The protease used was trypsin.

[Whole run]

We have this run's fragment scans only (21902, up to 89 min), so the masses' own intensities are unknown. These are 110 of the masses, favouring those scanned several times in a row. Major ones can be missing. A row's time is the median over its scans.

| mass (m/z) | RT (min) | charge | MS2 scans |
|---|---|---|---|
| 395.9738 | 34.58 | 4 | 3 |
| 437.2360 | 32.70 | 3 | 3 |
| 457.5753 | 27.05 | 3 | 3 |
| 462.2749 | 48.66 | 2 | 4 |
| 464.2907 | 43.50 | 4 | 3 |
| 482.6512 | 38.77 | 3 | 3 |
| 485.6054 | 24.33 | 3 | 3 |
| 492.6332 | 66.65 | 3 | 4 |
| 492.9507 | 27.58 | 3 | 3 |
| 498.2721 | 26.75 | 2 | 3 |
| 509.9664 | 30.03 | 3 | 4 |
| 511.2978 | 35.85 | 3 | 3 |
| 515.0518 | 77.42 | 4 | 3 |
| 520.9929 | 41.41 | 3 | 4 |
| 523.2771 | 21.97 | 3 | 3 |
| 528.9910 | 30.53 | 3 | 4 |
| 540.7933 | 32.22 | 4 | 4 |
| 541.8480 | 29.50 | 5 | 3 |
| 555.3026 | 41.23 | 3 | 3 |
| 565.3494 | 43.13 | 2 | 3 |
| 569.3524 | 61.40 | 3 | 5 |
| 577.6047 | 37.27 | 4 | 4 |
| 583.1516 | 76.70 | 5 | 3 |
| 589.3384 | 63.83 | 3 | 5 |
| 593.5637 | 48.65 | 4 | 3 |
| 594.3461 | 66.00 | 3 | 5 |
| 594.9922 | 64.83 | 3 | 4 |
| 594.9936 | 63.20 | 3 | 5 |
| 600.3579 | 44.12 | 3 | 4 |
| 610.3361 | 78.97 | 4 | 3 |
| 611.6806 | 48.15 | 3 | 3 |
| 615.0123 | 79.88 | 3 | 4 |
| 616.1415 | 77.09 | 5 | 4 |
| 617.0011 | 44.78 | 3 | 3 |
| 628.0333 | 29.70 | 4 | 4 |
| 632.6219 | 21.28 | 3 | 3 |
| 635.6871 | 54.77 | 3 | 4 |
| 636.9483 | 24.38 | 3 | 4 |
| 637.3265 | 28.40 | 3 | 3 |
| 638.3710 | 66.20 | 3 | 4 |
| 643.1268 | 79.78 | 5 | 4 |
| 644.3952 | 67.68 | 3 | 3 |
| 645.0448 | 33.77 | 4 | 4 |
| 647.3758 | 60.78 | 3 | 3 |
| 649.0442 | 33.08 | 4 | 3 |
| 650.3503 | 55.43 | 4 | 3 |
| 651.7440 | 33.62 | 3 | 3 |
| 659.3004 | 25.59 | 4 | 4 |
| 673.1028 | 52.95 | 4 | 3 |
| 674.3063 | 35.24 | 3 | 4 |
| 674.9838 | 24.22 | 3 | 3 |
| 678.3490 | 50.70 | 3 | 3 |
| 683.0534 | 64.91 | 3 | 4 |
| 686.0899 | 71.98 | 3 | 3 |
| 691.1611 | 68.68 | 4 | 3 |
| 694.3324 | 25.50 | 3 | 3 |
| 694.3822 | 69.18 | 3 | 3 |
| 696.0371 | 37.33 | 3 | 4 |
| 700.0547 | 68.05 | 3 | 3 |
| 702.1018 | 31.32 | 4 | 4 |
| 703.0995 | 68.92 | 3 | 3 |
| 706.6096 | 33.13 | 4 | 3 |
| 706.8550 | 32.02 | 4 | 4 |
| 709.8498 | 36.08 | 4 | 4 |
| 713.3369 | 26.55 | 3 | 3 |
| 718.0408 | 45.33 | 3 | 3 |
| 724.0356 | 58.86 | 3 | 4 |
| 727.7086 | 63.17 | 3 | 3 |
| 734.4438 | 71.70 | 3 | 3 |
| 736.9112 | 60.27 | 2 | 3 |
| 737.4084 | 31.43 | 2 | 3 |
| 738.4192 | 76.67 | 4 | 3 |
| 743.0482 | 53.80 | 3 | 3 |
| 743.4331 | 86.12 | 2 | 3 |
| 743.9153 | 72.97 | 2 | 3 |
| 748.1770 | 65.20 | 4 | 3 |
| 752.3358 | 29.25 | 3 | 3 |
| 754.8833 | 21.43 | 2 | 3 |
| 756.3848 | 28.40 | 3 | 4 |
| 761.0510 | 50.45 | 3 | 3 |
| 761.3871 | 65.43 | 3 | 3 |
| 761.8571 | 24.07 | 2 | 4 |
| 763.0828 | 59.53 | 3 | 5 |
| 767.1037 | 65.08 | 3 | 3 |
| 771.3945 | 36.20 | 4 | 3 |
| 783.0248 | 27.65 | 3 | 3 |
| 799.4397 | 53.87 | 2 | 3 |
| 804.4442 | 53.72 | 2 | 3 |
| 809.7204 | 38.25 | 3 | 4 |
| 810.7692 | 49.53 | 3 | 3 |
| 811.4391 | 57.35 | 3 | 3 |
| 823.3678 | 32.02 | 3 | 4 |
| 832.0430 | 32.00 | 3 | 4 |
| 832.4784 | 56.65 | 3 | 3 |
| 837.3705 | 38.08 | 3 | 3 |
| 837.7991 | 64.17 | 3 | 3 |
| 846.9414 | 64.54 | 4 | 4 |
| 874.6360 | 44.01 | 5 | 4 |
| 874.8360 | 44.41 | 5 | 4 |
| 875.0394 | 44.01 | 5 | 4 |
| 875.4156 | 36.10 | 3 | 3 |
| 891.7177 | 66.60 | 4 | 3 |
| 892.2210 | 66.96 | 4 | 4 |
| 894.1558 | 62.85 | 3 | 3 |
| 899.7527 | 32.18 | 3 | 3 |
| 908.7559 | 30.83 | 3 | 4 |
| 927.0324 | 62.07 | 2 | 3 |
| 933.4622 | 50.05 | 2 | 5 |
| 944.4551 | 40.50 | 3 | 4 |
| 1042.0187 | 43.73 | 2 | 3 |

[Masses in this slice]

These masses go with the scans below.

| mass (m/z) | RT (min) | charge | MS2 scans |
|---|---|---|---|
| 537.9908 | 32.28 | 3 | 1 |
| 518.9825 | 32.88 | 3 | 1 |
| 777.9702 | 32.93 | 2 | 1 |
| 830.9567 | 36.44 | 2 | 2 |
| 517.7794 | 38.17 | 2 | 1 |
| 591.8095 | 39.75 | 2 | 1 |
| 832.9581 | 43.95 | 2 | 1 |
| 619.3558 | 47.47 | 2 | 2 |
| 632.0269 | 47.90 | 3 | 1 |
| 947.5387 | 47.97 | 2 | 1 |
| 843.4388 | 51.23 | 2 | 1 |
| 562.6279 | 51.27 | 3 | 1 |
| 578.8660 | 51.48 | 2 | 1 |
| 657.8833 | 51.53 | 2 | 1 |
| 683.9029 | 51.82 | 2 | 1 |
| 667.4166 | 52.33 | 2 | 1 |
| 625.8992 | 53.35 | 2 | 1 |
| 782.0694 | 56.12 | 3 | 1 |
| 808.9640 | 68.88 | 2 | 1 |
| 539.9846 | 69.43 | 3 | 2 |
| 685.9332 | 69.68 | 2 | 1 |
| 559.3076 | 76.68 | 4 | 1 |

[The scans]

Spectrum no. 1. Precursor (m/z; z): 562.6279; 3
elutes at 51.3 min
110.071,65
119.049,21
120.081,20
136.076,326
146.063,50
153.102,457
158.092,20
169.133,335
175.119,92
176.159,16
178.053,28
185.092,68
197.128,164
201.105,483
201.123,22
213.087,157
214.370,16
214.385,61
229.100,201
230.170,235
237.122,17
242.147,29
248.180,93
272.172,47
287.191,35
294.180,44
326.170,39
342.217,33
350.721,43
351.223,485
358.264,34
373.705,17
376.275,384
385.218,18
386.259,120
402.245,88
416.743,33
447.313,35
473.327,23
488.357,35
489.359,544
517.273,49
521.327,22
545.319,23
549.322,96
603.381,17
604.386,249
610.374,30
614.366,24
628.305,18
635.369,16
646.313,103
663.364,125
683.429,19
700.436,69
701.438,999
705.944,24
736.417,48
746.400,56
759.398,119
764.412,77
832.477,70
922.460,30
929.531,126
Explained peaks: 175.12 -> y1 +R, 402.25 -> y3 +NL, 517.27 -> y4 +D, 646.31 -> y5 +E, 759.40 -> y6 +I, 922.46 -> y7 +Y, 287.19 -> b1 +(tmt)-G, 386.26 -> b2 +V, 549.32 -> b3 +Y, 663.36 -> b4 +N, 764.41 -> b5 +T, 158.09 -> y1-NH3, 385.22 -> y3-NH3, 628.31 -> y5-H2O, 746.40 -> b5-H2O, 358.26 -> a2, 521.33 -> a3, 635.37 -> a4, 736.42 -> a5, 136.08 -> immonium Y, 230.17 -> cleaved tag
Peptide call: (tmt)-GVYNTYIEDNLR
Probability: 0.99

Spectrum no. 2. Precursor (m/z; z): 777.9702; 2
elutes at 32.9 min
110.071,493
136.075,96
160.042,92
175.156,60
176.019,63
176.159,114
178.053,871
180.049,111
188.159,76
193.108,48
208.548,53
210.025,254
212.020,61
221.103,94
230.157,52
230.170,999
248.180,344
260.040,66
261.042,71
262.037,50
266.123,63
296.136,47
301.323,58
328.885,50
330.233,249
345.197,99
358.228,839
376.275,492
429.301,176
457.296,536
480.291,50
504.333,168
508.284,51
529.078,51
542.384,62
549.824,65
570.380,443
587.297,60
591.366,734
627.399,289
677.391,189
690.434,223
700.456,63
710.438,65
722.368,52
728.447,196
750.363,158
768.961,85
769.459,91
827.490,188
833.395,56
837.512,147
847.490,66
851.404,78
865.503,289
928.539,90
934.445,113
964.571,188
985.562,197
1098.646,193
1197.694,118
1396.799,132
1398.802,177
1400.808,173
Explained peaks: 376.28 -> y1 +K(tmt), 504.33 -> y2 +Q, 591.37 -> y3 +S, 690.43 -> y4 +V, 827.49 -> y5 +H, 928.54 -> y6 +T, 985.56 -> y7 +G, 1098.65 -> y8 +L, 549.82 -> y8 2+, 358.23 -> b1 +(tmt)-Q, 457.30 -> b2 +V, 570.38 -> b3 +L, 627.40 -> b4 +G, 728.45 -> b5 +T, 865.50 -> b6 +H, 964.57 -> b7 +V, 710.44 -> b5-H2O, 847.49 -> b6-H2O, 330.23 -> a1, 429.30 -> a2, 542.38 -> a3, 700.46 -> a5, 837.51 -> a6, 768.96 -> p-H2O 2+, 769.46 -> p-NH3 2+, 296.14 -> int. GTH, 110.07 -> immonium H, 230.17 -> cleaved tag
Peptide call: (tmt)-QVLGTHVSQK(tmt)
Probability: 0.99

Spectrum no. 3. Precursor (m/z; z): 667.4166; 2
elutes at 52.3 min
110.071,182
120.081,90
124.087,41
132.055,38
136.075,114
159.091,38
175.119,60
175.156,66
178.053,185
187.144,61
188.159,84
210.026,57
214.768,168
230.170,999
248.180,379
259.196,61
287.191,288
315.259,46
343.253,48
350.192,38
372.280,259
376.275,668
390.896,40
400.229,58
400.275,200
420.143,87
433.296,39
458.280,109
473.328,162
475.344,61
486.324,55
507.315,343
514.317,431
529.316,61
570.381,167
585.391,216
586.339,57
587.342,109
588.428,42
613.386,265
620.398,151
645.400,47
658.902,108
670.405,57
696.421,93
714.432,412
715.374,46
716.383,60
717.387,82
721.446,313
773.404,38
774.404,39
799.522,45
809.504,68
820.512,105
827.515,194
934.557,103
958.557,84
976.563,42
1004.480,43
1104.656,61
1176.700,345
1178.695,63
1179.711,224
Explained peaks: 376.28 -> y1 +K(tmt), 507.32 -> y2 +M, 620.40 -> y3 +I, 721.45 -> y4 +T, 820.51 -> y5 +V, 934.56 -> y6 +N, 287.19 -> b1 +(tmt)-G, 400.28 -> b2 +L, 514.32 -> b3 +N, 613.39 -> b4 +V, 714.43 -> b5 +T, 827.52 -> b6 +I, 958.56 -> b7 +M, 696.42 -> b5-H2O, 809.50 -> b6-H2O, 259.20 -> a1, 372.28 -> a2, 486.32 -> a3, 585.39 -> a4, 799.52 -> a6, 658.90 -> p-NH3 2+, 230.17 -> cleaved tag
Peptide call: (tmt)-GLNVTIMK(tmt)
Probability: 0.99

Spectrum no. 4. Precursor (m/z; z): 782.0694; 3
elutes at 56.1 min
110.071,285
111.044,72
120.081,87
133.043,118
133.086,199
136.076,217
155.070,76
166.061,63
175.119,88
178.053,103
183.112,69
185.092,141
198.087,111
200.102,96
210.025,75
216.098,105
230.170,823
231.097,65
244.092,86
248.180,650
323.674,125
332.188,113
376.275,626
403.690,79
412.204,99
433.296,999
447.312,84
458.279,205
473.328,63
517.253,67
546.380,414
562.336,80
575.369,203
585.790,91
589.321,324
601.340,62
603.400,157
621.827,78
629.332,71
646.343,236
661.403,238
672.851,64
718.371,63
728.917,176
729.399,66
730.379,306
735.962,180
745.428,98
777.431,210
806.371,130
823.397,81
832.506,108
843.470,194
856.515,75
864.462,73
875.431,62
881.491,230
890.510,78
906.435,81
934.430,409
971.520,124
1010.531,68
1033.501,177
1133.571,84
Explained peaks: 376.28 -> y1 +K(tmt), 433.30 -> y2 +G, 546.38 -> y3 +L, 661.40 -> y4 +D, 881.49 -> y6 +GY, 1010.53 -> y7 +E, 458.28 -> b2 +(tmt)-DL, 589.32 -> b3 +M, 646.34 -> b4 +G, 806.37 -> b5 +C(cam), 934.43 -> b6 +Q, 1033.50 -> b7 +V, 864.46 -> y6-NH3, 906.44 -> a6, 133.04 -> immonium C(cam), 136.08 -> immonium Y, 230.17 -> cleaved tag
Peptide call: (tmt)-DLMGC(cam)QVVTTEGYDLGK(tmt)
Probability: 0.99

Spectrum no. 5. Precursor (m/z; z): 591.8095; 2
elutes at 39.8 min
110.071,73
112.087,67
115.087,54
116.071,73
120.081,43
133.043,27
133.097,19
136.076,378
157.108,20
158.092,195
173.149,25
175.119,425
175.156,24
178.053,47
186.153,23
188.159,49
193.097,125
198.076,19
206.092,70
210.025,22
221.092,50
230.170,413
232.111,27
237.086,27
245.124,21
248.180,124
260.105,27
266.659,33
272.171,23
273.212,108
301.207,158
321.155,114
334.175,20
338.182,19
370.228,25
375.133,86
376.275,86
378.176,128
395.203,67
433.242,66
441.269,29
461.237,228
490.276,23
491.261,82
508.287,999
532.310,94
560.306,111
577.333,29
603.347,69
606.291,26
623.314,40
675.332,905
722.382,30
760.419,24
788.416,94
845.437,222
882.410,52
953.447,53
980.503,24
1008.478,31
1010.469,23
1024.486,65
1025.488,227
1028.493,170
Explained peaks: 175.12 -> y1 +R, 338.18 -> y2 +Y, 395.20 -> y3 +G, 508.29 -> y4 +I, 623.31 -> y5 +D, 722.38 -> y6 +V, 882.41 -> y7 +C(cam), 301.21 -> b1 +(tmt)-A, 461.24 -> b2 +C(cam), 560.31 -> b3 +V, 675.33 -> b4 +D, 788.42 -> b5 +I, 845.44 -> b6 +G, 157.11 -> y1-H2O, 158.09 -> y1-NH3, 321.16 -> y2-NH3, 378.18 -> y3-NH3, 490.28 -> y4-H2O, 491.26 -> y4-NH3, 606.29 -> y5-NH3, 273.21 -> a1, 433.24 -> a2, 532.31 -> a3, 760.42 -> a5, 193.10 -> int. GY-CO, 221.09 -> int. GY, 232.11 -> int. C(cam)V-CO, 260.11 -> int. C(cam)V, 334.18 -> int. IGY, 375.13 -> int. C(cam)VD, 112.09 -> immonium R-NH3, 133.04 -> immonium C(cam), 136.08 -> immonium Y, 230.17 -> cleaved tag
Peptide call: (tmt)-AC(cam)VDIGYR
Probability: 0.99

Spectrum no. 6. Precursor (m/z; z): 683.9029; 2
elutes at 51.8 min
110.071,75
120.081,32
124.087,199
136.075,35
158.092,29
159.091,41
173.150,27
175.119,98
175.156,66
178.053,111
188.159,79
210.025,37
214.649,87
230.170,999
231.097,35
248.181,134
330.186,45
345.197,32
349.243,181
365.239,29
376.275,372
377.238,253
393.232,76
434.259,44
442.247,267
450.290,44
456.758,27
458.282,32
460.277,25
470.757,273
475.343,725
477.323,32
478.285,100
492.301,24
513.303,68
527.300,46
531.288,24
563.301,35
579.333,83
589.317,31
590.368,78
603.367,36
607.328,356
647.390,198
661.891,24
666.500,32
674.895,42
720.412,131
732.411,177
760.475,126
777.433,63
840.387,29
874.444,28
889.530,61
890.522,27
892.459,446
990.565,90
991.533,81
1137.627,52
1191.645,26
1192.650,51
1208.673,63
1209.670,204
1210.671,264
Explained peaks: 376.28 -> y1 +K(tmt), 475.34 -> y2 +V, 590.37 -> y3 +D, 647.39 -> y4 +G, 760.48 -> y5 +L, 990.57 -> y7 +TE, 377.24 -> b1 +(tmt)-F, 478.29 -> b2 +T, 607.33 -> b3 +E, 720.41 -> b4 +L, 777.43 -> b5 +G, 892.46 -> b6 +D, 991.53 -> b7 +V, 460.28 -> b2-H2O, 589.32 -> b3-H2O, 874.44 -> b6-H2O, 349.24 -> a1, 450.29 -> a2, 579.33 -> a3, 674.90 -> p-H2O 2+, 231.10 -> int. TE, 120.08 -> immonium F, 230.17 -> cleaved tag
Peptide call: (tmt)-FTELGDVK(tmt)
Probability: 0.99

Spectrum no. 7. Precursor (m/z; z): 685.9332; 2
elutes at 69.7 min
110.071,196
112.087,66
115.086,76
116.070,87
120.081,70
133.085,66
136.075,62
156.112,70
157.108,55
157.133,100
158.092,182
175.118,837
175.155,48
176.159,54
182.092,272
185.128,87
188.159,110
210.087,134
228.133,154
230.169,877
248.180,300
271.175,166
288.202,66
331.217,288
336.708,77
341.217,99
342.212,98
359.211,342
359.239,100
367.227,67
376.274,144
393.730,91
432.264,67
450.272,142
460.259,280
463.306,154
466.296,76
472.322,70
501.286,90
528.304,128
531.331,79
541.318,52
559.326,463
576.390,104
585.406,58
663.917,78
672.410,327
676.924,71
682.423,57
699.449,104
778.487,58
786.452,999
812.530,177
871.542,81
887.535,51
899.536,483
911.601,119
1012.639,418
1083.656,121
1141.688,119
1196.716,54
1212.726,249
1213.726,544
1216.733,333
Explained peaks: 175.12 -> y1 +R, 288.20 -> y2 +L, 359.24 -> y3 +A, 472.32 -> y4 +L, 585.41 -> y5 +L, 699.45 -> y6 +N, 812.53 -> y7 +L, 911.60 -> y8 +V, 359.21 -> b1 +(tmt)-E, 460.26 -> b2 +T, 559.33 -> b3 +V, 672.41 -> b4 +L, 786.45 -> b5 +N, 899.54 -> b6 +L, 1083.66 -> b8 +LA, 157.11 -> y1-H2O, 158.09 -> y1-NH3, 271.18 -> y2-NH3, 342.21 -> y3-NH3, 682.42 -> y6-NH3, 541.32 -> b3-H2O, 331.22 -> a1, 432.26 -> a2, 531.33 -> a3, 871.54 -> a6, 676.92 -> p-H2O 2+, 157.13 -> int. LA-CO, 185.13 -> int. LA, 228.13 -> int. LN, 341.22 -> int. LNL, 112.09 -> immonium R-NH3, 230.17 -> cleaved tag
Peptide call: (tmt)-ETVLNLLALR
Probability: 0.99

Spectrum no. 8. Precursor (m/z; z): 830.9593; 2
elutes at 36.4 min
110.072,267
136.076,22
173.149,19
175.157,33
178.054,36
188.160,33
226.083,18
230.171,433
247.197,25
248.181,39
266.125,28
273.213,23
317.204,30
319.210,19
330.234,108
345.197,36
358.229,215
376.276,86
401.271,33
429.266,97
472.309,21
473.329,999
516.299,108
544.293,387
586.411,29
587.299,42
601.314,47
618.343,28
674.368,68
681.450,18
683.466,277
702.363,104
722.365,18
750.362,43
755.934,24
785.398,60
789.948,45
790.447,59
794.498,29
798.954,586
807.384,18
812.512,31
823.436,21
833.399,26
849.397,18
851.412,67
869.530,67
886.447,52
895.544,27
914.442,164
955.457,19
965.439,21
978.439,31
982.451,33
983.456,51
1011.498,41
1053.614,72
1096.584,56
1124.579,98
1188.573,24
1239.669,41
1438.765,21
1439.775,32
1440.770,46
Explained peaks: 376.28 -> y1 +K(tmt), 473.33 -> y2 +P, 586.41 -> y3 +L, 683.47 -> y4 +P, 812.51 -> y5 +E, 358.23 -> b1 +(tmt)-Q, 429.27 -> b2 +A, 544.29 -> b3 +D, 601.31 -> b4 +G, 702.36 -> b5 +T, 849.40 -> b6 +M(ox), 978.44 -> b7 +E, 1188.57 -> b9 +PL, 794.50 -> y5-H2O, 895.54 -> y6-CH4SO, 1053.61 -> y8-CH4SO, 785.40 -> b6-CH4SO, 914.44 -> b7-CH4SO, 1011.50 -> b8-CH4SO, 1124.58 -> b9-CH4SO, 330.23 -> a1, 401.27 -> a2, 516.30 -> a3, 674.37 -> a5, 798.95 -> p-CH4SO 2+, 230.17 -> cleaved tag
Peptide call: (tmt)-QADGTM(ox)EPLPK(tmt)
Probability: 0.90

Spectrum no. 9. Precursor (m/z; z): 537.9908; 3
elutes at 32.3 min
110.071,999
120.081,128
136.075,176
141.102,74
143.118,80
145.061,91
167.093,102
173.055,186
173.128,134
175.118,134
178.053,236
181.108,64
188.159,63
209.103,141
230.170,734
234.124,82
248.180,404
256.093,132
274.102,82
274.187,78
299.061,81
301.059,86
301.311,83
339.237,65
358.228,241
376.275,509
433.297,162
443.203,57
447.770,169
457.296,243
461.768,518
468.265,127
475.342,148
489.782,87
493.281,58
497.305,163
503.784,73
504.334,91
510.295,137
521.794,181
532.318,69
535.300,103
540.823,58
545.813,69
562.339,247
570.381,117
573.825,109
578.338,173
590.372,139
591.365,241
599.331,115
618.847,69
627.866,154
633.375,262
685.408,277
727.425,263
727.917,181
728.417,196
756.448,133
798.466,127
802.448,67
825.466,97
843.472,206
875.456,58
Relative to scan 2, the neutral mass is about 57.02 Da heavier. The peaks in common include scan 2's b1, b2, b3, y1, y2 and y3. Shifted by that mass, divided by the ion's charge: that scan's y8 2+ to 578.34.
Explained peaks: 376.28 -> y1 +K(tmt), 504.33 -> y2 +Q, 591.37 -> y3 +S, 493.28 -> y6 2+ +TH(cam)V, 521.79 -> y7 2+ +G, 578.34 -> y8 2+ +L, 627.87 -> y9 2+ +V, 358.23 -> b1 +(tmt)-Q, 457.30 -> b2 +V, 570.38 -> b3 +L, 461.77 -> b6 2+ +GTH(cam), 618.85 -> b9 2+ +VSQ, 545.81 -> b8-H2O 2+, 532.32 -> p-NH3 3+, 110.07 -> immonium H, 230.17 -> cleaved tag
Peptide call: (tmt)-QVLGTH(cam)VSQK(tmt)
Probability: 0.70
Also possible: something unlisted (prob. 0.30)

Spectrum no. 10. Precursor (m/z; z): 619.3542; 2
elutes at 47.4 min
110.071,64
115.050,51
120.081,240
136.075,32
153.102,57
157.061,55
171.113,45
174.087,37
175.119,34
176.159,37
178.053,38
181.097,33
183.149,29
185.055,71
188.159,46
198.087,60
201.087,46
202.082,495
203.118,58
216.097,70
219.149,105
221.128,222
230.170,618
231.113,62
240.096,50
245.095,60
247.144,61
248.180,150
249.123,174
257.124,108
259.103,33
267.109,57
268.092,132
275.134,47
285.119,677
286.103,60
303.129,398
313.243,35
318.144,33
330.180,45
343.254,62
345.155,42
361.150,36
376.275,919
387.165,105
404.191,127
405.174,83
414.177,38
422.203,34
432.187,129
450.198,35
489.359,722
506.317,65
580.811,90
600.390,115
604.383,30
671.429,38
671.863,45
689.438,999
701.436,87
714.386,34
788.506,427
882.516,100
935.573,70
Explained peaks: 376.28 -> y1 +K(tmt), 489.36 -> y2 +L, 689.44 -> y4 +AE, 788.51 -> y5 +V, 935.57 -> y6 +F, 202.08 -> b2 +SN, 303.13 -> b3 +T, 450.20 -> b4 +F, 600.39 -> y3-H2O, 671.43 -> y4-H2O, 185.06 -> b2-NH3, 285.12 -> b3-H2O, 286.10 -> b3-NH3, 432.19 -> b4-H2O, 174.09 -> a2, 275.13 -> a3, 422.20 -> a4, 171.11 -> int. VA, 198.09 -> int. NT-H2O, 201.09 -> int. AE, 216.10 -> int. NT, 219.15 -> int. FV-CO, 221.13 -> int. TF-CO, 231.11 -> int. TF-H2O, 247.14 -> int. FV, 249.12 -> int. TF, 120.08 -> immonium F, 230.17 -> cleaved tag
Peptide call: SNTFVAELK(tmt)
Probability: 0.99

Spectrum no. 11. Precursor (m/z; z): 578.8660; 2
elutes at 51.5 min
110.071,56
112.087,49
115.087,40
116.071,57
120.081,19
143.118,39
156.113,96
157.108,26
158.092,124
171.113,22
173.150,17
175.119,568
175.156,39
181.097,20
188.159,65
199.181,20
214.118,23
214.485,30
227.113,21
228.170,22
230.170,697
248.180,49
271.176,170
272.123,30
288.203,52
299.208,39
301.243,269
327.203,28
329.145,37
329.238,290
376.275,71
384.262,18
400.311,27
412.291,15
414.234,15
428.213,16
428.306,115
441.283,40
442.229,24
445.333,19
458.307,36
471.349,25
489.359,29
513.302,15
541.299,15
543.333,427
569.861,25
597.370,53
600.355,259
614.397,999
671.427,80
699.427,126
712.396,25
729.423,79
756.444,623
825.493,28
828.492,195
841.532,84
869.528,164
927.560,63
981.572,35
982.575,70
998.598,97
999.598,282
Explained peaks: 175.12 -> y1 +R, 288.20 -> y2 +L, 458.31 -> y4 +GI, 614.40 -> y6 +GV, 729.42 -> y7 +D, 828.49 -> y8 +V, 329.24 -> b1 +(tmt)-V, 428.31 -> b2 +V, 543.33 -> b3 +D, 600.36 -> b4 +G, 699.43 -> b5 +V, 756.44 -> b6 +G, 869.53 -> b7 +I, 157.11 -> y1-H2O, 158.09 -> y1-NH3, 271.18 -> y2-NH3, 384.26 -> y3-NH3, 441.28 -> y4-NH3, 597.37 -> y6-NH3, 712.40 -> y7-NH3, 301.24 -> a1, 400.31 -> a2, 671.43 -> a5, 841.53 -> a7, 569.86 -> p-H2O 2+, 143.12 -> int. GI-CO, 171.11 -> int. GI, 214.12 -> int. GVG, 272.12 -> int. VDG, 327.20 -> int. GVGI, 329.15 -> int. DGVG, 112.09 -> immonium R-NH3, 230.17 -> cleaved tag
Peptide call: (tmt)-VVDGVGILR
Probability: 0.99

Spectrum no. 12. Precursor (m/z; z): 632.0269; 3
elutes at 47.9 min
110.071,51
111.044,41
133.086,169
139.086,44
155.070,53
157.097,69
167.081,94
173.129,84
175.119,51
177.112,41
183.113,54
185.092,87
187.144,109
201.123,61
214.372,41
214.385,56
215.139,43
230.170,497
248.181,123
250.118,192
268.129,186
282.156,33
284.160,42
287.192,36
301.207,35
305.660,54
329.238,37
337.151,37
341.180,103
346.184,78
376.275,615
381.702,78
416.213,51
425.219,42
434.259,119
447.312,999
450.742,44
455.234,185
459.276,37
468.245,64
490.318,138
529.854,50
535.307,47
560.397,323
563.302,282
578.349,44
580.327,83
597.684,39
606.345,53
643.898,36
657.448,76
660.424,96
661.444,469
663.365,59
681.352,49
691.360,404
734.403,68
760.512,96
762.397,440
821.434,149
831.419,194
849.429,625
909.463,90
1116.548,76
Explained peaks: 376.28 -> y1 +K(tmt), 447.31 -> y2 +A, 560.40 -> y3 +L, 661.44 -> y4 +T, 760.51 -> y5 +V, 287.19 -> b1 +(tmt)-G, 434.26 -> b2 +F, 563.30 -> b3 +E, 691.36 -> b4 +Q, 762.40 -> b5 +A, 849.43 -> b6 +S, 831.42 -> b6-H2O, 1116.55 -> b9-H2O, 535.31 -> a3, 663.37 -> a4, 734.40 -> a5, 821.43 -> a6, 157.10 -> int. SP-CO, 167.08 -> int. SP-H2O, 173.13 -> int. TV-CO, 183.11 -> int. TV-H2O, 185.09 -> int. SP, 187.14 -> int. TL-CO, 201.12 -> int. TV, 215.14 -> int. TL, 230.17 -> cleaved tag
Peptide call: (tmt)-GFEQASPSTVTLAK(tmt)
Probability: 0.99

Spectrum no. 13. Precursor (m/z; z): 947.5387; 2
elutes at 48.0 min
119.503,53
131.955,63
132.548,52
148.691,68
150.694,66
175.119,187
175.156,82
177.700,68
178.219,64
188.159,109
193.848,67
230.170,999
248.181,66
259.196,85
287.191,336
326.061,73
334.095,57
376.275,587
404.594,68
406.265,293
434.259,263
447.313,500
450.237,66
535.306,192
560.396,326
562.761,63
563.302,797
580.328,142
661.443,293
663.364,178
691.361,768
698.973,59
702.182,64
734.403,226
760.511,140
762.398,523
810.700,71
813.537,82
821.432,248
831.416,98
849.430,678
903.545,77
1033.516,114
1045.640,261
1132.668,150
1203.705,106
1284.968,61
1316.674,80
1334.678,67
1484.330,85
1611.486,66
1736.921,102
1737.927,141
Same neutral mass as scan 12, in a different charge state and at about the same time. Shared peaks include that scan's b4, b5, b6, y1, y2, y3, y4 and y5.
Explained peaks: 376.28 -> y1 +K(tmt), 447.31 -> y2 +A, 560.40 -> y3 +L, 661.44 -> y4 +T, 760.51 -> y5 +V, 1045.64 -> y8 +PST, 1132.67 -> y9 +S, 1203.71 -> y10 +A, 287.19 -> b1 +(tmt)-G, 434.26 -> b2 +F, 563.30 -> b3 +E, 691.36 -> b4 +Q, 762.40 -> b5 +A, 849.43 -> b6 +S, 1033.52 -> b8 +PS, 1334.68 -> b11 +TVT, 831.42 -> b6-H2O, 1316.67 -> b11-H2O, 259.20 -> a1, 406.27 -> a2, 535.31 -> a3, 663.36 -> a4, 734.40 -> a5, 821.43 -> a6, 230.17 -> cleaved tag
Peptide call: (tmt)-GFEQASPSTVTLAK(tmt)
Probability: 0.99

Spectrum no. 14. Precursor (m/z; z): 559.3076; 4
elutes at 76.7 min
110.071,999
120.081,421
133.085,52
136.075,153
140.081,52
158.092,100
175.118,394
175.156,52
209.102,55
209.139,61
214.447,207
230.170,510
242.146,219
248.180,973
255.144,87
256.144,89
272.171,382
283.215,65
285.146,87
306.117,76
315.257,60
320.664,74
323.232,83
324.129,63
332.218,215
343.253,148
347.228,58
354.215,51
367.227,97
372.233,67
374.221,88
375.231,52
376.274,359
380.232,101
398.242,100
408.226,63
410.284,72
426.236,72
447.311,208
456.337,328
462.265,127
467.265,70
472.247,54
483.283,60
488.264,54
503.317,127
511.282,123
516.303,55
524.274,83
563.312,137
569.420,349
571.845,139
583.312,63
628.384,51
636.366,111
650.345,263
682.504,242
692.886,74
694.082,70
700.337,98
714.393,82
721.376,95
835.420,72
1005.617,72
Explained peaks: 175.12 -> y1 +R, 375.23 -> y3 +TV, 462.27 -> y4 +S, 563.31 -> y5 +T, 650.35 -> y6 +S, 721.38 -> y7 +A, 835.42 -> y8 +N, 343.25 -> b1 +(tmt)-I, 456.34 -> b2 +L, 569.42 -> b3 +I, 682.50 -> b4 +L, 410.28 -> b5 2+ +H, 1005.62 -> b7 +AD, 503.32 -> b7 2+, 571.85 -> b8 2+ +H, 636.37 -> b9 2+ +E, 467.27 -> b10 3+ +Q, 158.09 -> y1-NH3, 315.26 -> a1, 324.13 -> int. HAD, 110.07 -> immonium H, 230.17 -> cleaved tag
Peptide call: (tmt)-ILILHADHEQNASTSTVR
Probability: 0.99

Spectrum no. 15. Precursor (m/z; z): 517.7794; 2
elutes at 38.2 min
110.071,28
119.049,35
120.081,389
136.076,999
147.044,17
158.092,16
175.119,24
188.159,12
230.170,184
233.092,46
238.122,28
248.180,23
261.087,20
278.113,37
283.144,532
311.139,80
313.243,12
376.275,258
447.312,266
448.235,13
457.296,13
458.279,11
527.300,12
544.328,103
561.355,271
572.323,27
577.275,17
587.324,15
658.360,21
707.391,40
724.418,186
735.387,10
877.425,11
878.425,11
Explained peaks: 175.12 -> y1 +R, 448.24 -> y4 +AMA, 577.28 -> y5 +E, 458.28 -> b2 +(tmt)-LD, 587.32 -> b3 +E, 658.36 -> b4 +A, 158.09 -> y1-NH3, 230.17 -> cleaved tag
Peptide call: (tmt)-LDEAMAR
Probability: 0.80
Also possible: (tmt)-DLEAMAR (prob. 0.10)
More than one peptide fits the precursor and some of the fragments.

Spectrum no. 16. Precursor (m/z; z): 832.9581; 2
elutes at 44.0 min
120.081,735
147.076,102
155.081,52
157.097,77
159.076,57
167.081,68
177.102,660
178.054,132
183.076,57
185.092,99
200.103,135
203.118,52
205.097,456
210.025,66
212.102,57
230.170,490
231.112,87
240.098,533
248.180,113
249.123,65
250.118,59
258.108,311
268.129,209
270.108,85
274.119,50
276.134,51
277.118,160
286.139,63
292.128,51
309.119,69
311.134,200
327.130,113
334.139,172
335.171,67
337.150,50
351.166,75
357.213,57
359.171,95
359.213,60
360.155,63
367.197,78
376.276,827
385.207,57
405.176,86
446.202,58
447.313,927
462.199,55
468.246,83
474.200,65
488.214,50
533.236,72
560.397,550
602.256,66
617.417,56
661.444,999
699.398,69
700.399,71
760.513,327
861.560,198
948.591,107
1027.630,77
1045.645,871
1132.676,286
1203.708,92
Relative to scan 12, the neutral mass is about 229.16 Da lighter. Recurring here: scan 12's y1, y2, y3, y4 and y5. Moved by the same mass: scan 12's b2 to 205.10, b3 to 334.14, b4 to 462.20, b5 to 533.24.
Explained peaks: 376.28 -> y1 +K(tmt), 447.31 -> y2 +A, 560.40 -> y3 +L, 661.44 -> y4 +T, 760.51 -> y5 +V, 861.56 -> y6 +T, 948.59 -> y7 +S, 1045.65 -> y8 +P, 1132.68 -> y9 +S, 1203.71 -> y10 +A, 205.10 -> b2 +GF, 334.14 -> b3 +E, 462.20 -> b4 +Q, 533.24 -> b5 +A, 1027.63 -> y8-H2O, 602.26 -> b6-H2O, 177.10 -> a2, 157.10 -> int. SP-CO, 159.08 -> int. AS, 167.08 -> int. SP-H2O, 185.09 -> int. SP, 200.10 -> int. QA, 240.10 -> int. EQ-H2O, 249.12 -> int. FE-CO, 258.11 -> int. EQ, 268.13 -> int. PST-H2O, 277.12 -> int. FE, 286.14 -> int. PST, 385.21 -> int. PSTV, 405.18 -> int. FEQ, 120.08 -> immonium F, 230.17 -> cleaved tag
Peptide call: GFEQASPSTVTLAK(tmt)
Probability: 0.99

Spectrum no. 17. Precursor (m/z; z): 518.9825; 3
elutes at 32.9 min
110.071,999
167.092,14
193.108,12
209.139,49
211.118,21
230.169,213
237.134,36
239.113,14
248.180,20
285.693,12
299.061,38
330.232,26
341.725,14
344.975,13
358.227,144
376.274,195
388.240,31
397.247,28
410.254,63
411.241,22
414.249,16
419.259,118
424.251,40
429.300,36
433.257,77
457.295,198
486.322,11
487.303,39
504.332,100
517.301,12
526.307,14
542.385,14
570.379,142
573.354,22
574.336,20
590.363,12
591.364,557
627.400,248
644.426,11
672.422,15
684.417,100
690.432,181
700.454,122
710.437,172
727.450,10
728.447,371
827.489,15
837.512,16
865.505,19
Same neutral mass as scan 2, in a different charge state and at about the same time. The peaks in common include that scan's b4, b5, b6, y1, y2, y3, y4 and y5.
Explained peaks: 376.27 -> y1 +K(tmt), 504.33 -> y2 +Q, 591.36 -> y3 +S, 690.43 -> y4 +V, 827.49 -> y5 +H, 414.25 -> y5 2+, 358.23 -> b1 +(tmt)-Q, 457.30 -> b2 +V, 570.38 -> b3 +L, 627.40 -> b4 +G, 728.45 -> b5 +T, 865.51 -> b6 +H, 433.26 -> b6 2+, 526.31 -> b8 2+ +VS, 486.32 -> y2-H2O, 487.30 -> y2-NH3, 573.35 -> y3-H2O, 574.34 -> y3-NH3, 672.42 -> y4-H2O, 710.44 -> b5-H2O, 424.25 -> b6-H2O 2+, 517.30 -> b8-H2O 2+, 330.23 -> a1, 429.30 -> a2, 542.39 -> a3, 700.45 -> a5, 837.51 -> a6, 209.14 -> int. HV-CO, 211.12 -> int. TH-CO, 237.13 -> int. HV, 239.11 -> int. TH, 110.07 -> immonium H, 230.17 -> cleaved tag
Peptide call: (tmt)-QVLGTHVSQK(tmt)
Probability: 0.99

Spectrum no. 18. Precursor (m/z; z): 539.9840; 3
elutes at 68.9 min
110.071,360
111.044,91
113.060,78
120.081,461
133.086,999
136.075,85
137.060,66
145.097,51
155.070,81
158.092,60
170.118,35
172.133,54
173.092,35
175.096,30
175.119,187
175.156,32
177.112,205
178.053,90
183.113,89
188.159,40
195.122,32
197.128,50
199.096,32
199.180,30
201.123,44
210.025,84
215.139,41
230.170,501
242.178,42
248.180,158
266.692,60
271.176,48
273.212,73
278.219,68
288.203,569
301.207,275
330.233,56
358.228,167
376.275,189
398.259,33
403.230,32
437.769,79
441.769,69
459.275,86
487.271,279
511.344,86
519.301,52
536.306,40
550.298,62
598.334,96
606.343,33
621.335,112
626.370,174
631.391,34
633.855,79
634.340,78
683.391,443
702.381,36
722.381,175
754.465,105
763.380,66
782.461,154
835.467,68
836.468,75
Explained peaks: 175.12 -> y1 +R, 288.20 -> y2 +L, 403.23 -> y3 +D, 550.30 -> y4 +F, 621.34 -> y5 +A, 722.38 -> y6 +T, 835.47 -> y7 +I, 301.21 -> b1 +(tmt)-A, 398.26 -> b2 +P, 511.34 -> b3 +I, 626.37 -> b4 +D, 683.39 -> b5 +G, 782.46 -> b6 +V, 158.09 -> y1-NH3, 271.18 -> y2-NH3, 273.21 -> a1, 754.47 -> a6, 145.10 -> int. TA-CO, 173.09 -> int. TA, 197.13 -> int. IT-H2O, 215.14 -> int. IT, 120.08 -> immonium F, 230.17 -> cleaved tag, 836.47 -> y7 13C
Peptide call: (tmt)-APIDGVITAFDLR as its M+1 isotope
Probability: 0.90

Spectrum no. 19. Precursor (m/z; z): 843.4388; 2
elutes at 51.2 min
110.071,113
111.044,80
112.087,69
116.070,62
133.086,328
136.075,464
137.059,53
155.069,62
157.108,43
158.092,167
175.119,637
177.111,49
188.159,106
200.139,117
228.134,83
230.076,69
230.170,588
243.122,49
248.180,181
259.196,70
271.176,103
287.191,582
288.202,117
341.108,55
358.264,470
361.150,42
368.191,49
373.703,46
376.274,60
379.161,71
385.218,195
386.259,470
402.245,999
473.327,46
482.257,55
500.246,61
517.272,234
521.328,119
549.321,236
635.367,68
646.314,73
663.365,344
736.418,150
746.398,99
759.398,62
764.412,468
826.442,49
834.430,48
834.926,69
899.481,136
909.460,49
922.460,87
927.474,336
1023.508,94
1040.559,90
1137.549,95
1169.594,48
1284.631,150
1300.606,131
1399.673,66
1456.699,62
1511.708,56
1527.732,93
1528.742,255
The same neutral mass as scan 1, in a different charge state and at about the same time. Shared peaks include scan 1's b4, b5, y1, y3, y4, y5, y6 and y7.
Explained peaks: 175.12 -> y1 +R, 288.20 -> y2 +L, 402.25 -> y3 +N, 517.27 -> y4 +D, 646.31 -> y5 +E, 759.40 -> y6 +I, 922.46 -> y7 +Y, 1023.51 -> y8 +T, 1137.55 -> y9 +N, 1300.61 -> y10 +Y, 1399.67 -> y11 +V, 287.19 -> b1 +(tmt)-G, 386.26 -> b2 +V, 549.32 -> b3 +Y, 663.37 -> b4 +N, 764.41 -> b5 +T, 927.47 -> b6 +Y, 1040.56 -> b7 +I, 1169.59 -> b8 +E, 1284.63 -> b9 +D, 157.11 -> y1-H2O, 158.09 -> y1-NH3, 271.18 -> y2-NH3, 385.22 -> y3-NH3, 500.25 -> y4-NH3, 746.40 -> b5-H2O, 909.46 -> b6-H2O, 259.20 -> a1, 358.26 -> a2, 521.33 -> a3, 635.37 -> a4, 736.42 -> a5, 899.48 -> a6, 834.43 -> p-H2O 2+, 834.93 -> p-NH3 2+, 200.14 -> int. NL-CO, 228.13 -> int. NL, 230.08 -> int. DN, 361.15 -> int. YNT-H2O, 379.16 -> int. YNT, 112.09 -> immonium R-NH3, 136.08 -> immonium Y, 230.17 -> cleaved tag
Peptide call: (tmt)-GVYNTYIEDNLR
Probability: 0.99

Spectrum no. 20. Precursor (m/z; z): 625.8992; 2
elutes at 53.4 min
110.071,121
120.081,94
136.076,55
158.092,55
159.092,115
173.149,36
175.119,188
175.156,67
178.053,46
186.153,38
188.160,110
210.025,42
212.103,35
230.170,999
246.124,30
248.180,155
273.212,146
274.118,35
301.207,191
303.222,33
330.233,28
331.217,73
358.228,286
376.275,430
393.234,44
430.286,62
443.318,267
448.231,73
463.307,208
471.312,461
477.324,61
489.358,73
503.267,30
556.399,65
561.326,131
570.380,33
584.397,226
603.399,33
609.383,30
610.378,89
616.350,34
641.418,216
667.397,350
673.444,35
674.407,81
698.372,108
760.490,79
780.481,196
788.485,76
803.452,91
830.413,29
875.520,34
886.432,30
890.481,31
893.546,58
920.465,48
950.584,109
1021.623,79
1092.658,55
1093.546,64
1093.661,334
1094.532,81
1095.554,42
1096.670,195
Explained peaks: 376.28 -> y1 +K(tmt), 463.31 -> y2 +S, 610.38 -> y3 +F, 667.40 -> y4 +G, 780.48 -> y5 +I, 950.58 -> y7 +GL, 301.21 -> b1 +(tmt)-A, 358.23 -> b2 +G, 471.31 -> b3 +L, 584.40 -> b4 +I, 641.42 -> b5 +G, 788.49 -> b6 +F, 875.52 -> b7 +S, 273.21 -> a1, 330.23 -> a2, 443.32 -> a3, 556.40 -> a4, 760.49 -> a6, 120.08 -> immonium F, 230.17 -> cleaved tag
Peptide call: (tmt)-AGLIGFSK(tmt)
Probability: 0.99
Apparently also in the isolation window: (tmt)-TVMLESWR/2 at m/z 625.84, with 175.12 -> y1, 430.29 -> b2, 448.23 -> y3, 561.33 -> b3, 674.41 -> b4, 803.45 -> b5, 890.48 -> b6, 920.47 -> y7

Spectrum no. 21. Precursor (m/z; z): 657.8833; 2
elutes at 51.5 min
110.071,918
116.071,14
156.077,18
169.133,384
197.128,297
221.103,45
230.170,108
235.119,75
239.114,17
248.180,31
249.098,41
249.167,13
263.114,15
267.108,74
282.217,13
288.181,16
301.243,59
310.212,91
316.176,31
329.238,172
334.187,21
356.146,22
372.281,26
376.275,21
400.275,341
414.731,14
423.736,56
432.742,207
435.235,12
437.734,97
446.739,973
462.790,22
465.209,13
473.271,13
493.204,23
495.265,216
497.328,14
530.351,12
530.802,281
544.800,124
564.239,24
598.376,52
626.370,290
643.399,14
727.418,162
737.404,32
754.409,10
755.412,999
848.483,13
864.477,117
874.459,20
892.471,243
Explained peaks: -
Peptide call: no peptide assigned

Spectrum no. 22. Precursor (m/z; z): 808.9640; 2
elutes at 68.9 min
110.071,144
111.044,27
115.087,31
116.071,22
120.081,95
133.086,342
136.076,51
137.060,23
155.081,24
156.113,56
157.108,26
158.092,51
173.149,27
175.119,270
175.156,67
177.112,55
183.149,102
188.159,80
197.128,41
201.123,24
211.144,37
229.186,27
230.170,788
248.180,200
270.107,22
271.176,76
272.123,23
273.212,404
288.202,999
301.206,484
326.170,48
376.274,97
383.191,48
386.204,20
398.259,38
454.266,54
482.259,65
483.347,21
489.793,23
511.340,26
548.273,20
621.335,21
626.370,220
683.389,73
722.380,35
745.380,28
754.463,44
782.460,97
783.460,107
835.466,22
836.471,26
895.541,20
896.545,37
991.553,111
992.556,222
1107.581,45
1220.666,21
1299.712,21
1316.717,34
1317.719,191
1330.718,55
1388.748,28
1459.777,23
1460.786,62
Explained peaks: 175.12 -> y1 +R, 288.20 -> y2 +L, 621.34 -> y5 +AFD, 722.38 -> y6 +T, 835.47 -> y7 +I, 991.55 -> y9 +GV, 1316.72 -> y12 +PID, 301.21 -> b1 +(tmt)-A, 398.26 -> b2 +P, 511.34 -> b3 +I, 626.37 -> b4 +D, 683.39 -> b5 +G, 782.46 -> b6 +V, 895.54 -> b7 +I, 157.11 -> y1-H2O, 158.09 -> y1-NH3, 271.18 -> y2-NH3, 386.20 -> y3-NH3, 273.21 -> a1, 483.35 -> a3, 754.46 -> a6, 183.15 -> int. PI-CO, 211.14 -> int. PI, 272.12 -> int. DGV, 326.17 -> int. PID, 383.19 -> int. PIDG, 482.26 -> int. PIDGV, 120.08 -> immonium F, 230.17 -> cleaved tag
Peptide call: (tmt)-APIDGVITAFDLR
Probability: 0.99

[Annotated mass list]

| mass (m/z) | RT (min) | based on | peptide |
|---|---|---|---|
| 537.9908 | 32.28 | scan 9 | (tmt)-QVLGTH(cam)VSQK(tmt) (uncertain) |
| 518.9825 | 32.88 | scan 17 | (tmt)-QVLGTHVSQK(tmt) |
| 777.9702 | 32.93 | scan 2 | (tmt)-QVLGTHVSQK(tmt) |
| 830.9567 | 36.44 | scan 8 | (tmt)-QADGTM(ox)EPLPK(tmt) |
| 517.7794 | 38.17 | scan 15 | (tmt)-LDEAMAR (uncertain) |
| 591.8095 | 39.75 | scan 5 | (tmt)-AC(cam)VDIGYR |
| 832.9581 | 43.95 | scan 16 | GFEQASPSTVTLAK(tmt) |
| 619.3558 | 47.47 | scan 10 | SNTFVAELK(tmt) |
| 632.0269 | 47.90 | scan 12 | (tmt)-GFEQASPSTVTLAK(tmt) |
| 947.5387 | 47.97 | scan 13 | (tmt)-GFEQASPSTVTLAK(tmt) |
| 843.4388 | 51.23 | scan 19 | (tmt)-GVYNTYIEDNLR |
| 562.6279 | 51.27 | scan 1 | (tmt)-GVYNTYIEDNLR |
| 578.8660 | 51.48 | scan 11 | (tmt)-VVDGVGILR |
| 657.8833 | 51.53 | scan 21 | unknown |
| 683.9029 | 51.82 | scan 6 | (tmt)-FTELGDVK(tmt) |
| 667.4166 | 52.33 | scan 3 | (tmt)-GLNVTIMK(tmt) |
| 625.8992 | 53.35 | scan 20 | (tmt)-AGLIGFSK(tmt) |
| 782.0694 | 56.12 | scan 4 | (tmt)-DLMGC(cam)QVVTTEGYDLGK(tmt) |
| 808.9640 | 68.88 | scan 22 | (tmt)-APIDGVITAFDLR |
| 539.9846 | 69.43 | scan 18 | (tmt)-APIDGVITAFDLR as its M+1 isotope |
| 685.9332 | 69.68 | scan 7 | (tmt)-ETVLNLLALR |
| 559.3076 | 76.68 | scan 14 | (tmt)-ILILHADHEQNASTSTVR |